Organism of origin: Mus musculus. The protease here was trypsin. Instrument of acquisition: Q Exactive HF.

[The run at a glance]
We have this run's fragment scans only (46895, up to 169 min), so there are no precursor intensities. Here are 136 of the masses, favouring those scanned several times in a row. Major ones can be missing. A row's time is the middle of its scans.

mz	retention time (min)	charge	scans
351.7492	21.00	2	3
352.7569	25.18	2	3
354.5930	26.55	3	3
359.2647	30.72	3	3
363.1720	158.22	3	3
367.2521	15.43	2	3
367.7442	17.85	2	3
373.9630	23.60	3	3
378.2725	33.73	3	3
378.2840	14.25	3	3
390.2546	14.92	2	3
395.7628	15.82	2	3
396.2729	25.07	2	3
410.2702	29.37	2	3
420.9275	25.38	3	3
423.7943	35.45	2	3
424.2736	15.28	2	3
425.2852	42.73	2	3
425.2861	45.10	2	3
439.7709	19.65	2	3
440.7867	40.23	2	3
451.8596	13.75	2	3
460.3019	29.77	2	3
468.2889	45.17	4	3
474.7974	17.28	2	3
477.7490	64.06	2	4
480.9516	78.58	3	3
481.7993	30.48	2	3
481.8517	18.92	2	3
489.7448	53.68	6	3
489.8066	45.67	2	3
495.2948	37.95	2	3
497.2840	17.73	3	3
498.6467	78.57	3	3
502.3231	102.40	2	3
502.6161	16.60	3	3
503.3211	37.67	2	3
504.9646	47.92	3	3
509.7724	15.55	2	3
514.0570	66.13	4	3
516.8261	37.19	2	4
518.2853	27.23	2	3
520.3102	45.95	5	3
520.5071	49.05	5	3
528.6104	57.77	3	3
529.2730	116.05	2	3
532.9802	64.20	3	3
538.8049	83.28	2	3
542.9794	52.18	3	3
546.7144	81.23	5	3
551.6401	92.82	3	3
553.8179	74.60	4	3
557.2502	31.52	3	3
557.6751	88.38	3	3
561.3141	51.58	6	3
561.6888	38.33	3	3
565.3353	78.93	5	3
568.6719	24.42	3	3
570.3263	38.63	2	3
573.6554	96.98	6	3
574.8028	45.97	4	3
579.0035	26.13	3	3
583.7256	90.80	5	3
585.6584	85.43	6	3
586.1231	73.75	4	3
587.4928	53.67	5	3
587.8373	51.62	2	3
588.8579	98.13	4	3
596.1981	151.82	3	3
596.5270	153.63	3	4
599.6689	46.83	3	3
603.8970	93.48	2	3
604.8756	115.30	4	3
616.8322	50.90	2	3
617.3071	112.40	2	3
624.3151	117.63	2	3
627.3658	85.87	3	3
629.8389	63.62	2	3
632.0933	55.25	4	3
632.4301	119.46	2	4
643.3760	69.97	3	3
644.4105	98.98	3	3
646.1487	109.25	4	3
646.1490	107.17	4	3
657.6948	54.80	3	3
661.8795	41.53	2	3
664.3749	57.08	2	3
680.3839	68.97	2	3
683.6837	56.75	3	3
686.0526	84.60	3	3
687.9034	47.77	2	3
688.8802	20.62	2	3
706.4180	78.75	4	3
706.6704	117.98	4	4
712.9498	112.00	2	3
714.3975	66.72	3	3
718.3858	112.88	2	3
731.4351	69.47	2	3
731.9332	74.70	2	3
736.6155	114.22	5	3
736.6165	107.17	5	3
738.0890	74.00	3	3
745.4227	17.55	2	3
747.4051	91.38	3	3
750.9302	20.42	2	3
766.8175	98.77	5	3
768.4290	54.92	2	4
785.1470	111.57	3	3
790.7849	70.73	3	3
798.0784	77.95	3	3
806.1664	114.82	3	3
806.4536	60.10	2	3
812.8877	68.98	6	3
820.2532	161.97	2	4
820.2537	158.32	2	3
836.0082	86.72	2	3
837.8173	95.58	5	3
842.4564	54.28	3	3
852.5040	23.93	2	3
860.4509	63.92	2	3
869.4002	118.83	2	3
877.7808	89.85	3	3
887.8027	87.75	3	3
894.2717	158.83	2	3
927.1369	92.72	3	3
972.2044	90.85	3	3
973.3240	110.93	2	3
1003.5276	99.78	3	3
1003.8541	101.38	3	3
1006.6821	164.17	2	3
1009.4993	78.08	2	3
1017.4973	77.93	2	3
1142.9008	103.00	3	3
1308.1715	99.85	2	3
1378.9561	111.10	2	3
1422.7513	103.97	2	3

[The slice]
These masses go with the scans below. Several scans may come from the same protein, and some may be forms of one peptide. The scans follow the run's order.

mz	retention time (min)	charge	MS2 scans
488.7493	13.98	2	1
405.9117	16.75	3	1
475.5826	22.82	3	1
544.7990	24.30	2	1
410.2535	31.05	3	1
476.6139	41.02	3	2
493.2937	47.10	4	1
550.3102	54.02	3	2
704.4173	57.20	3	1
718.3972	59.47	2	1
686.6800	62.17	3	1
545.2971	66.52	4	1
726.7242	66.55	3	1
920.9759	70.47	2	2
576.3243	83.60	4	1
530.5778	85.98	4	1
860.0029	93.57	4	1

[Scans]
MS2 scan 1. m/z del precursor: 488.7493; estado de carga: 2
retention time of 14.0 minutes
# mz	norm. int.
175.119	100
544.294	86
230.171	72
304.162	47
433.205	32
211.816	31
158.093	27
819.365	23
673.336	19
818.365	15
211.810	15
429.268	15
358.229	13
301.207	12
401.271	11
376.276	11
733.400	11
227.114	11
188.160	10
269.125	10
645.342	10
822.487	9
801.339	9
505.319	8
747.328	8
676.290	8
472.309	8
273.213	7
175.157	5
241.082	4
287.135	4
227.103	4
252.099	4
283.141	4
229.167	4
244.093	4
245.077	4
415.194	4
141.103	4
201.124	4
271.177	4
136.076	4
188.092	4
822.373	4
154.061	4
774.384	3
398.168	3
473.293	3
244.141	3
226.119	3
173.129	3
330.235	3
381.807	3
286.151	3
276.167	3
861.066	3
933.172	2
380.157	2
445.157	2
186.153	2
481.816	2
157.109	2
Annotated peaks: 157.109 is y1-H2O | 158.093 is y1-NH3 | 175.119 is y1 | 230.171 is cleaved tag | 244.093 is int. GAD | 245.077 is int. DE | 273.213 is a1 | 286.151 is y2-H2O | 287.135 is y2-NH3 | 301.207 is b1 | 304.162 is y2 | 330.235 is a2 | 358.229 is b2 | 401.271 is a3 | 415.194 is y3-H2O | 429.268 is b3 | 433.205 is y3 | 445.157 is int. ADEE | 544.294 is b4 | 645.342 is a5 | 673.336 is b5 | 676.290 is y6
First choice: [+229.1629]-AGADEER
Confidence in the match: 0.99
Other candidates: none in contention

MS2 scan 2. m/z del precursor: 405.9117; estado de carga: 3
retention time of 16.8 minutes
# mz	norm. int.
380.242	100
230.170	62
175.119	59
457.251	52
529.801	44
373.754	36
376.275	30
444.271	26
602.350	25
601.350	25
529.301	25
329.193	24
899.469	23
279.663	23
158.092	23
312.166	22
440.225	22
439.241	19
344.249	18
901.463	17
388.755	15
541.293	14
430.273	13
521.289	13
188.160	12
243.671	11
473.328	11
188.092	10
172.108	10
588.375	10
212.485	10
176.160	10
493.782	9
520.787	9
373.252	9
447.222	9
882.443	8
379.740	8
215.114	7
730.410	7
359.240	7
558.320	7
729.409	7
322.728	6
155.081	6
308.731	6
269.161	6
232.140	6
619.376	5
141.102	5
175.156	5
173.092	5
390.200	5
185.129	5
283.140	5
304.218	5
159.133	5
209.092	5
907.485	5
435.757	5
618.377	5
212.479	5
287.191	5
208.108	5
Annotated peaks: 158.092 is y1-NH3 | 175.119 is y1 | 215.114 is y2-NH3 | 230.170 is cleaved tag | 232.140 is y2 | 283.140 is int. QPG | 287.191 is b1 | 312.166 is y3-NH3 | 322.728 is b2++ | 329.193 is y3 | 380.242 is b3++ | 435.757 is b4-NH3++ | 439.241 is y4-H2O | 440.225 is y4-NH3 | 444.271 is b4++ | 457.251 is y4 | 601.350 is int. K[+229.1629]DQ
First choice: [+229.1629]-GK[+229.1629]DQPGR
Confidence in the match: 0.99
Other candidates: none in contention

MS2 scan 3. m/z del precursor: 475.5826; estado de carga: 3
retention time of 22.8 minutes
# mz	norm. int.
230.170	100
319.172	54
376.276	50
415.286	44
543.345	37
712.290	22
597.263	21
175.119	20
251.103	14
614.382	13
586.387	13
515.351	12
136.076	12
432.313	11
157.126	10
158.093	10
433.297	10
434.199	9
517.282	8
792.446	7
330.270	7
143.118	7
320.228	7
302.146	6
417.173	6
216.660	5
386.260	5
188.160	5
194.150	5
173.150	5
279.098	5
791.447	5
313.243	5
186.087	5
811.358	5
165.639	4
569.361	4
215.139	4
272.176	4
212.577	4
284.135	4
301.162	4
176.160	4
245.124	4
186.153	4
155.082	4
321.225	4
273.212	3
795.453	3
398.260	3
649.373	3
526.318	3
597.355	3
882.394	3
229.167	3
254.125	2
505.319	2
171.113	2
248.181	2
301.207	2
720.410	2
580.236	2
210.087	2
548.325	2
Annotated peaks: 136.076 is imm. Y | 143.118 is int. AV-CO | 158.093 is y1-NH3 | 171.113 is int. AV | 175.119 is y1 | 186.087 is int. GQ | 230.170 is cleaved tag | 245.124 is y2-NH3 | 251.103 is int. DY-CO | 272.176 is b3++ | 279.098 is int. DY | 301.162 is y3-H2O | 302.146 is y3-NH3 | 319.172 is y3 | 330.270 is a1 | 398.260 is b2-NH3 | 415.286 is b2 | 417.173 is y4-NH3 | 434.199 is y4 | 515.351 is a3 | 526.318 is b3-NH3 | 543.345 is b3 | 580.236 is y5-NH3 | 586.387 is a4 | 597.263 is y5 | 597.355 is b4-NH3 | 614.382 is b4 | 712.290 is y6 | 811.358 is y7 | 882.394 is y8
First choice: K[+229.1629]GQAVDYDGSR
Confidence in the match: 0.75
Other candidates: [+229.1629]-KGQAVDYDGSR - 0.20

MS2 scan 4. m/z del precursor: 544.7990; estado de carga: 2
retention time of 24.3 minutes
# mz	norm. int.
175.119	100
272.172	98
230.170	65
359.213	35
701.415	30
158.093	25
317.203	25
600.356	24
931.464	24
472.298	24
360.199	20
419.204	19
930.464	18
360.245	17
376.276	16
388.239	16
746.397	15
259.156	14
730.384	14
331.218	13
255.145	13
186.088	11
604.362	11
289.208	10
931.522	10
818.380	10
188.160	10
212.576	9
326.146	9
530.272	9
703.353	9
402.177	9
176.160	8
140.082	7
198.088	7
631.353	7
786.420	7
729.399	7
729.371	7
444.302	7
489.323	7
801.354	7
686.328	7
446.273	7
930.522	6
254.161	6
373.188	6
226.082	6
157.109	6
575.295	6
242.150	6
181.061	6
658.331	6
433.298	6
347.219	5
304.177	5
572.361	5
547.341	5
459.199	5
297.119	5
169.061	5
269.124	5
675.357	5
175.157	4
Annotated peaks: 157.109 is y1-H2O | 158.093 is y1-NH3 | 175.119 is y1 | 230.170 is cleaved tag | 331.218 is a1 | 359.213 is b1 | 360.199 is y3 | 444.302 is a2 | 472.298 is b2 | 572.361 is a3 | 600.356 is b3 | 729.399 is b4 | 730.384 is y6 | 786.420 is b5
First choice: [+229.1629]-ELQEGQR
Confidence in the match: 0.99
Other candidates: none in contention

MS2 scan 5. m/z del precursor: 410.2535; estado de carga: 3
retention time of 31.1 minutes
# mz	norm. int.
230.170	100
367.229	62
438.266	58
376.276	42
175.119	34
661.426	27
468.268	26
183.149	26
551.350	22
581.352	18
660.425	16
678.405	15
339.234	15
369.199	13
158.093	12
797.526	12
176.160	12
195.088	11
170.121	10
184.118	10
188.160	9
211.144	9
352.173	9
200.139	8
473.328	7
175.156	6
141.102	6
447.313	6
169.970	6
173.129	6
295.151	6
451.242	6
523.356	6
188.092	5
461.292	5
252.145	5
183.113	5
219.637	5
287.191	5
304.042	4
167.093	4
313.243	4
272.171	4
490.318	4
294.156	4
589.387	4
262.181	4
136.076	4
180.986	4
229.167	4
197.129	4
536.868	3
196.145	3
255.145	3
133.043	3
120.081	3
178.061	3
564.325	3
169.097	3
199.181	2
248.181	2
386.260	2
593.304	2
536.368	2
Annotated peaks: 158.093 is y1-NH3 | 167.093 is int. GH-CO | 175.119 is y1 | 183.149 is int. LP-CO | 184.118 is b1++ | 195.088 is int. GH | 211.144 is int. LP | 219.637 is b2++ | 230.170 is cleaved tag | 294.156 is int. VGH | 295.151 is y2-NH3 | 339.234 is a1 | 352.173 is y3-NH3 | 367.229 is b1 | 369.199 is y3 | 438.266 is b2 | 451.242 is y4-NH3 | 468.268 is y4 | 523.356 is a3 | 551.350 is b3 | 564.325 is y5-NH3 | 581.352 is y5 | 678.405 is y6
First choice: [+229.1629]-HALPLVGHR
Confidence in the match: 0.99
Other candidates: none in contention

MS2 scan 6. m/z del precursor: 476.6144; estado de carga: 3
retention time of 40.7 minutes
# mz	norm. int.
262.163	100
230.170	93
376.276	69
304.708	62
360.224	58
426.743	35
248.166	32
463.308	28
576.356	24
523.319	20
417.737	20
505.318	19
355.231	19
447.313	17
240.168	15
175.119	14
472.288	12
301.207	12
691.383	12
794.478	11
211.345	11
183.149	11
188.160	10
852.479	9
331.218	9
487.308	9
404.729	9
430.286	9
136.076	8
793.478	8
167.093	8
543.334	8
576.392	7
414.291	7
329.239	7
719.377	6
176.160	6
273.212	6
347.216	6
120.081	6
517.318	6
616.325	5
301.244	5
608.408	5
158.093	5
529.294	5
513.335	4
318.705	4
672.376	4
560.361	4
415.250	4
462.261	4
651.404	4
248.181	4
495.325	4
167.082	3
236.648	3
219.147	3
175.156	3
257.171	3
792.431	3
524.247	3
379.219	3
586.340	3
Annotated peaks: 230.170 is cleaved tag | 262.163 is b3++ | 376.276 is y1 | 417.737 is b6-H2O++ | 426.743 is b6++ | 430.286 is y2-NH3 | 447.313 is y2 | 495.325 is a3 | 523.319 is b3 | 576.356 is y3 | 852.479 is b6
First choice: [+229.1629]-GHVELSEAK[+229.1629]
Confidence in the match: 0.75
Other candidates: something unlisted - 0.25

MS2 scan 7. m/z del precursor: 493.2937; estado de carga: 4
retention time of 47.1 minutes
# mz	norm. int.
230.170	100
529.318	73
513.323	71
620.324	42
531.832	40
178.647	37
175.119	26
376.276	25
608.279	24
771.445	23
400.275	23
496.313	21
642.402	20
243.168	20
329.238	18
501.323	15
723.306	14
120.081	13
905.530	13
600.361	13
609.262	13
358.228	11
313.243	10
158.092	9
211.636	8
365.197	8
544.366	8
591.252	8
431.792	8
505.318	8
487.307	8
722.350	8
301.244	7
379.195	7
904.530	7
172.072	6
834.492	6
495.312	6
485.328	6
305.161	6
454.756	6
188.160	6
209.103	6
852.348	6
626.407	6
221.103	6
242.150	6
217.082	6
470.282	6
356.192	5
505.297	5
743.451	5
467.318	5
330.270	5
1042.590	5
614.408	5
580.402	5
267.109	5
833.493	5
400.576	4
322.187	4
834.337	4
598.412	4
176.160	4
Annotated peaks: 230.170 is cleaved tag | 301.244 is a1 | 329.238 is b1 | 376.276 is y1 | 400.275 is b2 | 400.576 is y6+++ | 431.792 is y3++ | 454.756 is b6++ | 487.307 is y2-H2O | 496.313 is y4++ | 501.323 is a3 | 505.318 is y2 | 529.318 is b3 | 531.832 is y5++ | 600.361 is y6++ | 614.408 is a4 | 642.402 is b4 | 743.451 is a5 | 771.445 is b5
First choice: [+229.1629]-VAEIEHAEK[+229.1629]EK[+229.1629]
Confidence in the match: 0.99
Other candidates: none in contention

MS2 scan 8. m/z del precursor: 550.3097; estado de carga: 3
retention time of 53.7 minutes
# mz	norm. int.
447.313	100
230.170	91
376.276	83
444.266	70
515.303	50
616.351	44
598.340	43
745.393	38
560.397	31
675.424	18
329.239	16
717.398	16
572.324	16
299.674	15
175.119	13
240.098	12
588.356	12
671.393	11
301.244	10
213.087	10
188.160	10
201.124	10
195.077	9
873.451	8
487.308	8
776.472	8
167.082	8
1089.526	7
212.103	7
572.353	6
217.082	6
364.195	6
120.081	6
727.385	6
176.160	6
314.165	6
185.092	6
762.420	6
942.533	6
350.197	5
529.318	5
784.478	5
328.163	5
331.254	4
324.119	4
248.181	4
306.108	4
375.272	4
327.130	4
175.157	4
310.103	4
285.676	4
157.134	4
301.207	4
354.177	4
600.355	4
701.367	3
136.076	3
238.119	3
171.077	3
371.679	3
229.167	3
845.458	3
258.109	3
Annotated peaks: 217.082 is int. TD | 230.170 is cleaved tag | 240.098 is int. EQ-H2O | 258.109 is int. EQ | 301.244 is a1 | 329.239 is b1 | 376.276 is y1 | 444.266 is b2 | 447.313 is y2 | 487.308 is a3 | 515.303 is b3 | 560.397 is y3 | 588.356 is a4 | 598.340 is b4-H2O | 616.351 is b4 | 675.424 is y4 | 717.398 is a5 | 727.385 is b5-H2O | 745.393 is b5 | 776.472 is y5 | 845.458 is a6 | 873.451 is b6 | 1089.526 is b8
First choice: [+229.1629]-VDATEQTDLAK[+229.1629]
Confidence in the match: 0.99
Other candidates: none in contention
Looks chimeric with: [+229.1629]-AIDAALAAR, charge 2, m/z 550.83; its peaks: 175.119 is y1 | 529.318 is b3 | 572.353 is y6 | 600.355 is b4 | 671.393 is b5 | 784.478 is b6

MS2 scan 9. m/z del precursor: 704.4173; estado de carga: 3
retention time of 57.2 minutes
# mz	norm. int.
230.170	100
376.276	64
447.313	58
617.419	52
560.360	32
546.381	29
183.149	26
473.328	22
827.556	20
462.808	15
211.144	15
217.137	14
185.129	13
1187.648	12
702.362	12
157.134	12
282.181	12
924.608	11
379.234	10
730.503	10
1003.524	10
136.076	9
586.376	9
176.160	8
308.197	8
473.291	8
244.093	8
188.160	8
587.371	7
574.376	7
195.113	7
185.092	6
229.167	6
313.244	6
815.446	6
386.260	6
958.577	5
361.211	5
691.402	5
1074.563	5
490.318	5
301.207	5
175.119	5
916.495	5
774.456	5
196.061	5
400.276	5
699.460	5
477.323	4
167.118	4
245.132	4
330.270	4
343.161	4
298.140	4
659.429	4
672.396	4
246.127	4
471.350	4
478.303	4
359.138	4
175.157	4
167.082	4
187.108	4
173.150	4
Annotated peaks: 157.134 is a2 | 167.118 is b2-H2O | 185.129 is b2 | 230.170 is cleaved tag | 282.181 is int. PIA | 308.197 is int. PPI | 376.276 is y1 | 379.234 is int. PPIA | 447.313 is y2 | 462.808 is y7++ | 478.303 is int. PPIAV | 546.381 is y3 | 586.376 is int. LK[+229.1629]D | 617.419 is y4 | 659.429 is int. STLK[+229.1629] | 702.362 is int. K[+229.1629]DND | 730.503 is y5 | 827.556 is y6 | 924.608 is y7 | 958.577 is b7 | 1187.648 is b9
First choice: IASTLK[+229.1629]DNDPPIAVAK[+229.1629]
Confidence in the match: 0.99
Other candidates: none in contention

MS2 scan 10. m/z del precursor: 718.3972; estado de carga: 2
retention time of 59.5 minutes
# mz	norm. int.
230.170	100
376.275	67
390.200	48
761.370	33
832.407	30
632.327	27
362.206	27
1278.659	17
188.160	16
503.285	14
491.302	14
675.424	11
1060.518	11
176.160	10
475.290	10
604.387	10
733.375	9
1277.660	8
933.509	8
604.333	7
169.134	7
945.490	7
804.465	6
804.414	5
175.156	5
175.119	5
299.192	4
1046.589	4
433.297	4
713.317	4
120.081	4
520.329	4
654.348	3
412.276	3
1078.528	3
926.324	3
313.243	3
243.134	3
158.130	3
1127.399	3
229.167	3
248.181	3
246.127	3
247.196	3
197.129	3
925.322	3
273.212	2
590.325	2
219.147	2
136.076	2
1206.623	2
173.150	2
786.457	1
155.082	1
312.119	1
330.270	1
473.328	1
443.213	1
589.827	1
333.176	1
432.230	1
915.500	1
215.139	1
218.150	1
Annotated peaks: 215.139 is int. IE-CO | 230.170 is cleaved tag | 243.134 is int. IE | 362.206 is a1 | 376.275 is y1 | 390.200 is b1 | 443.213 is int. IEEA | 475.290 is a2 | 491.302 is y2 | 503.285 is b2 | 604.333 is a3 | 604.387 is y3 | 632.327 is b3 | 675.424 is y4 | 733.375 is a4 | 761.370 is b4 | 786.457 is y5-H2O | 804.414 is a5 | 804.465 is y5 | 832.407 is b5 | 915.500 is y6-H2O | 933.509 is y6 | 945.490 is b6 | 1046.589 is y7 | 1060.518 is b7
First choice: [+229.1629]-C[+57.0215]IEEAIDK[+229.1629]
Confidence in the match: 0.99
Other candidates: none in contention

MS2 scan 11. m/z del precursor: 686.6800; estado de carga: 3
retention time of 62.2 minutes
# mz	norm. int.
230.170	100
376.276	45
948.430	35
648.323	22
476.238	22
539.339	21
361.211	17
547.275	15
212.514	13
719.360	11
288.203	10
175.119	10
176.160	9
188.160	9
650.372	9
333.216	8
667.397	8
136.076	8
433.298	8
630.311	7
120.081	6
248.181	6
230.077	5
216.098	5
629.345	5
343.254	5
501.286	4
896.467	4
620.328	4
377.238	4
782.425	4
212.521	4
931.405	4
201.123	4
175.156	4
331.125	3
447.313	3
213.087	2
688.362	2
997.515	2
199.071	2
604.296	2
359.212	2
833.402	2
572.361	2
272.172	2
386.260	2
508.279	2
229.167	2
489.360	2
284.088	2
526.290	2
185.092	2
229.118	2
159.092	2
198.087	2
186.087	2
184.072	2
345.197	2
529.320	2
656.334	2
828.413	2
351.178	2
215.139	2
Annotated peaks: 136.076 is imm. Y | 186.087 is int. AN | 198.087 is int. TN-H2O | 201.123 is int. DI-CO | 215.139 is int. IT | 216.098 is int. TN | 229.118 is int. DI | 230.077 is int. ND | 230.170 is cleaved tag | 331.125 is int. TND | 333.216 is a1 | 361.211 is b1 | 376.276 is y1 | 476.238 is b2 | 539.339 is y2 | 547.275 is b3 | 620.328 is a4 | 630.311 is b4-H2O | 648.323 is b4 | 650.372 is y3-NH3 | 667.397 is y3 | 719.360 is b5 | 782.425 is y4 | 833.402 is b6 | 896.467 is y5 | 931.405 is b7-NH3 | 948.430 is b7 | 997.515 is y6
First choice: [+229.1629]-MDATANDITNDQYK[+229.1629]
Confidence in the match: 0.99
Other candidates: none in contention

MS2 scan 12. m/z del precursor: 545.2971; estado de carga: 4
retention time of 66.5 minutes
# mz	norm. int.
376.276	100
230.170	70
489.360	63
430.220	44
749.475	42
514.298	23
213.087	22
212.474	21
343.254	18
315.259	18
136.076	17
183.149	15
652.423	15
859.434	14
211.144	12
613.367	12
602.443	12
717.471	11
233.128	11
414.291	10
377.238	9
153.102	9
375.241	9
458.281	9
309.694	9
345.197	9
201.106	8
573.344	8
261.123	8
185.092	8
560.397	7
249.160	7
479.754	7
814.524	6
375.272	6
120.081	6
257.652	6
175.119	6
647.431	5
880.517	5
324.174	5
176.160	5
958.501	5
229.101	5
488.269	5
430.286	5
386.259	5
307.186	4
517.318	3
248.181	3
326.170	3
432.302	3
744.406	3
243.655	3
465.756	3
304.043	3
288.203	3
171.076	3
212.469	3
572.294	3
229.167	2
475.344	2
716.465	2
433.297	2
Annotated peaks: 120.081 is imm. F | 230.170 is cleaved tag | 257.652 is b2++ | 307.186 is b3++ | 376.276 is y1 | 377.238 is b1 | 430.220 is b5++ | 479.754 is b6++ | 489.360 is y2 | 514.298 is b2 | 560.397 is y3 | 572.294 is b8++ | 613.367 is b3 | 647.431 is y4 | 744.406 is b4 | 859.434 is b5 | 958.501 is b6
First choice: [+229.1629]-FHVMDVQGSTEASAIK[+229.1629]
Confidence in the match: 0.99
Other candidates: none in contention

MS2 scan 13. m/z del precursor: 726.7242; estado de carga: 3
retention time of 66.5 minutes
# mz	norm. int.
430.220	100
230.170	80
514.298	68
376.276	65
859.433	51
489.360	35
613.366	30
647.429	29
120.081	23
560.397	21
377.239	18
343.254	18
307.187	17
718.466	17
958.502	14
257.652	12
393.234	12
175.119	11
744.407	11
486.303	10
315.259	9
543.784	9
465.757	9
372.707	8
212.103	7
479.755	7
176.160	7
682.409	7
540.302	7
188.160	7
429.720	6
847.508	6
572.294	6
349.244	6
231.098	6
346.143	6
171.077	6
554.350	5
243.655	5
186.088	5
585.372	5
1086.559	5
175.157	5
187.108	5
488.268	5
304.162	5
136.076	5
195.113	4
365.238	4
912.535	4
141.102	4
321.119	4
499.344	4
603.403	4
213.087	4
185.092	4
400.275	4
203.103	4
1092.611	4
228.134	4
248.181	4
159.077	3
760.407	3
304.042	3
Same neutral mass as scan 12, at another charge and at about the same time. The peaks in common include scan 12's b5++, b6, b6++, b8++, y1, y2, y3 and y4.
Annotated peaks: 120.081 is imm. F | 159.077 is int. AS | 186.088 is int. QG | 203.103 is int. TE-CO | 213.087 is int. TE-H2O | 228.134 is int. VQ | 230.170 is cleaved tag | 231.098 is int. TE | 257.652 is b2++ | 307.187 is b3++ | 346.143 is int. VMD | 349.244 is a1 | 372.707 is b4++ | 376.276 is y1 | 377.239 is b1 | 430.220 is b5++ | 479.755 is b6++ | 486.303 is a2 | 489.360 is y2 | 514.298 is b2 | 543.784 is b7++ | 560.397 is y3 | 572.294 is b8++ | 585.372 is a3 | 613.366 is b3 | 647.429 is y4 | 718.466 is y5 | 744.407 is b4 | 847.508 is y6 | 859.433 is b5 | 958.502 is b6 | 1086.559 is b7 | 1092.611 is y9
First choice: [+229.1629]-FHVMDVQGSTEASAIK[+229.1629]
Confidence in the match: 0.99
Other candidates: none in contention

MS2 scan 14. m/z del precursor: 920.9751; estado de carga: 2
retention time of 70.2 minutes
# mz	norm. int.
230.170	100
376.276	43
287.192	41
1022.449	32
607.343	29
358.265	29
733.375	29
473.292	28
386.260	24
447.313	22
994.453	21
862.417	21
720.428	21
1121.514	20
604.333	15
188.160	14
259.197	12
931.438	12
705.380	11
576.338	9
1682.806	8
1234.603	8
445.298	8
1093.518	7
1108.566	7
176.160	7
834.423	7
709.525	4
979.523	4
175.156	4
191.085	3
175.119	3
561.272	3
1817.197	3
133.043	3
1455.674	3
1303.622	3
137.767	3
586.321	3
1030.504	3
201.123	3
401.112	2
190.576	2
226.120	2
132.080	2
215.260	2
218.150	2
Annotated peaks: 133.043 is imm. C(cam) | 230.170 is cleaved tag | 259.197 is a1 | 287.192 is b1 | 358.265 is a2 | 376.276 is y1 | 386.260 is b2 | 445.298 is a3 | 447.313 is y2 | 473.292 is b3 | 576.338 is a4 | 586.321 is b4-H2O | 604.333 is b4 | 607.343 is y3 | 705.380 is a5 | 720.428 is y4 | 733.375 is b5 | 834.423 is a6 | 862.417 is b6 | 979.523 is y6 | 994.453 is a7 | 1022.449 is b7 | 1093.518 is a8 | 1108.566 is y7 | 1121.514 is b8 | 1234.603 is b9 | 1455.674 is y10
First choice: [+229.1629]-GVSMEEC[+57.0215]VLC[+57.0215]AK[+229.1629]
Confidence in the match: 0.99
Other candidates: none in contention

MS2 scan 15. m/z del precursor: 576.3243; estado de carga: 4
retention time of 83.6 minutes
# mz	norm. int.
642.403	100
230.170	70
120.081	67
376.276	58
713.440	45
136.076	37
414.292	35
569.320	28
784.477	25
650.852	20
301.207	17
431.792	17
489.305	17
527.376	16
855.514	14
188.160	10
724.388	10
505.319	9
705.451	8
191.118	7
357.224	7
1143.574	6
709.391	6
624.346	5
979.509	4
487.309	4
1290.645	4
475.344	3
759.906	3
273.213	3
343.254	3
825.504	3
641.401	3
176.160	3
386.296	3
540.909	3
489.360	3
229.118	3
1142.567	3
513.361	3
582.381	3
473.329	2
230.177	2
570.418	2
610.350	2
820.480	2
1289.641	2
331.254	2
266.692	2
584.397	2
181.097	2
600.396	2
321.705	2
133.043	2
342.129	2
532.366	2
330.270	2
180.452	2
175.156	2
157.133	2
Annotated peaks: 120.081 is imm. F | 133.043 is imm. C(cam) | 136.076 is imm. Y | 229.118 is int. LD | 230.170 is cleaved tag | 273.213 is a1 | 301.207 is b1 | 376.276 is y1 | 386.296 is a2 | 414.292 is b2 | 431.792 is y3++ | 487.309 is y2-H2O | 489.305 is y4++ | 505.319 is y2 | 527.376 is b3 | 569.320 is y5++ | 642.403 is b4 | 650.852 is y6++ | 713.440 is b5 | 724.388 is y7++ | 759.906 is y8++ | 784.477 is b6 | 855.514 is b7
First choice: [+229.1629]-ALLDAAAFYC[+57.0215]DK[+229.1629]EK[+229.1629]
Confidence in the match: 0.99
Other candidates: none in contention

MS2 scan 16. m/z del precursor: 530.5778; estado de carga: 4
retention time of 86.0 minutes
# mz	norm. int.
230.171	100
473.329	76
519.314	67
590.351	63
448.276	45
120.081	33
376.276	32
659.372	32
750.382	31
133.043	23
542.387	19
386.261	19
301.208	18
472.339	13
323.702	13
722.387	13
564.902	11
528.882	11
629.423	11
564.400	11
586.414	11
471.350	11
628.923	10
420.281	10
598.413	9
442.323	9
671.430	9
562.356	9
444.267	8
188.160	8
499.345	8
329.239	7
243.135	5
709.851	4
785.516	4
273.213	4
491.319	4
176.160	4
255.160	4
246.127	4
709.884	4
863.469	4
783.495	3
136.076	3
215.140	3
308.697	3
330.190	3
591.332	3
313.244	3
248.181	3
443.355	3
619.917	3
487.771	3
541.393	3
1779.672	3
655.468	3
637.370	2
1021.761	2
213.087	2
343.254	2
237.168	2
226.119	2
Annotated peaks: 120.081 is imm. F | 133.043 is imm. C(cam) | 215.140 is int. LE-CO | 230.171 is cleaved tag | 237.168 is y2++ | 243.135 is int. LE | 273.213 is a1 | 301.208 is b1 | 376.276 is y1 | 420.281 is a2 | 443.355 is int. IK[+229.1629]-CO | 448.276 is b2 | 471.350 is int. IK[+229.1629] | 472.339 is y4++ | 473.329 is y2 | 491.319 is a3 | 519.314 is b3 | 528.882 is y5++ | 542.387 is int. AIK[+229.1629] | 562.356 is a4 | 564.400 is y6++ | 564.902 is y6++ iso1 | 586.414 is y3 | 590.351 is b4 | 619.917 is y7-H2O++ | 628.923 is y7++ | 629.423 is y7++ iso1 | 655.468 is int. AIK[+229.1629]L | 671.430 is int. EAIK[+229.1629] | 722.387 is a5 | 750.382 is b5 | 863.469 is b6
First choice: [+229.1629]-AFAAC[+57.0215]LEAIK[+229.1629]LPK[+229.1629]
Confidence in the match: 0.99
Other candidates: none in contention

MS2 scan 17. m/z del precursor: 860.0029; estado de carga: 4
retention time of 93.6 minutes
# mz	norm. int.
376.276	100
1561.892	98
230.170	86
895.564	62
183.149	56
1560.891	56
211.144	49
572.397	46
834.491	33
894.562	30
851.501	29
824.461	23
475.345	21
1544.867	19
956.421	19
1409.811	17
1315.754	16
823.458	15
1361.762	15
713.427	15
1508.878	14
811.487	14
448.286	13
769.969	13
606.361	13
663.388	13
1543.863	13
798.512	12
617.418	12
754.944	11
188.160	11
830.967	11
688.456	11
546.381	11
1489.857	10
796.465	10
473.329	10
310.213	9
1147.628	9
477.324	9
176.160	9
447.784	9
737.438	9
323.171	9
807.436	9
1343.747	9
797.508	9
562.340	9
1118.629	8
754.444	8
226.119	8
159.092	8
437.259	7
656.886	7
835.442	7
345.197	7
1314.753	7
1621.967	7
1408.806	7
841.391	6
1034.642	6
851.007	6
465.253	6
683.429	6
Annotated peaks: 230.170 is cleaved tag | 376.276 is y1 | 475.345 is y2 | 546.381 is y3 | 606.361 is b8++ | 617.418 is y4 | 656.886 is b9++ | 688.456 is y5 | 713.427 is b10++ | 769.969 is b11++ | 834.491 is b12++
First choice: [+229.1629]-AGNLK[+229.1629]PGDTIIEPTSGNTGIGLALAAAVK[+229.1629]
Confidence in the match: 0.90
Other candidates: none in contention

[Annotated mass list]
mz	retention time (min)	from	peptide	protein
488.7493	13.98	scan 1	[+229.1629]-AGADEER	Cct2
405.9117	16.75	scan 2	[+229.1629]-GK[+229.1629]DQPGR	Ftcd
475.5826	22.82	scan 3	K[+229.1629]GQAVDYDGSR (site uncertain)	Pdia4
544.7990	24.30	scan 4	[+229.1629]-ELQEGQR	Cbs
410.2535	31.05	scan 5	[+229.1629]-HALPLVGHR	Pdia4
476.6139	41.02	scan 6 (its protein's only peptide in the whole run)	[+229.1629]-GHVELSEAK[+229.1629] (uncertain)	Zc3hav1l, if the peptide is right (rests on one peptide)
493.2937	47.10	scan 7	[+229.1629]-VAEIEHAEK[+229.1629]EK[+229.1629]	Cct2
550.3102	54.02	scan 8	[+229.1629]-VDATEQTDLAK[+229.1629]	Pdia4
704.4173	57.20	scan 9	IASTLK[+229.1629]DNDPPIAVAK[+229.1629]	Pdia4
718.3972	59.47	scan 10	[+229.1629]-C[+57.0215]IEEAIDK[+229.1629]	Glul
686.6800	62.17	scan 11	[+229.1629]-MDATANDITNDQYK[+229.1629]	Pdia4
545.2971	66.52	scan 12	[+229.1629]-FHVMDVQGSTEASAIK[+229.1629]	Pdia4
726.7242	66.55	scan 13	[+229.1629]-FHVMDVQGSTEASAIK[+229.1629]	Pdia4
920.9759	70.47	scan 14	[+229.1629]-GVSMEEC[+57.0215]VLC[+57.0215]AK[+229.1629]	Ftcd
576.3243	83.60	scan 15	[+229.1629]-ALLDAAAFYC[+57.0215]DK[+229.1629]EK[+229.1629]	Ftcd
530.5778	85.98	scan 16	[+229.1629]-AFAAC[+57.0215]LEAIK[+229.1629]LPK[+229.1629]	Ftcd
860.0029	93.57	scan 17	[+229.1629]-AGNLK[+229.1629]PGDTIIEPTSGNTGIGLALAAAVK[+229.1629]	Cbs

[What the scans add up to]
- Scans 1 and 7: 2 peptides of T-complex protein 1 subunit beta (Cct2, P80314). These scans cover residues 14-20 and 264-274 of its 535 residues.
- Scans 2, 14, 15 and 16: 4 peptides of Formimidoyltransferase-cyclodeaminase (Ftcd, Q91XD4). These scans cover residues 98-109, 209-215, 277-290 and 415-427 of its 541 residues.
- Scans 3, 5, 8, 9, 11, 12 and 13: 6 peptides of Protein disulfide-isomerase A4 (Pdia4, P08003). These scans cover residues 97-112, 138-148, 228-238, 364-379, 385-393 and 576-589 of its 638 residues.
- Scans 4 and 17: 2 peptides of Cystathionine beta-synthase (Cbs, Q91WT9). These scans cover residues 130-158 and 360-366 of its 561 residues.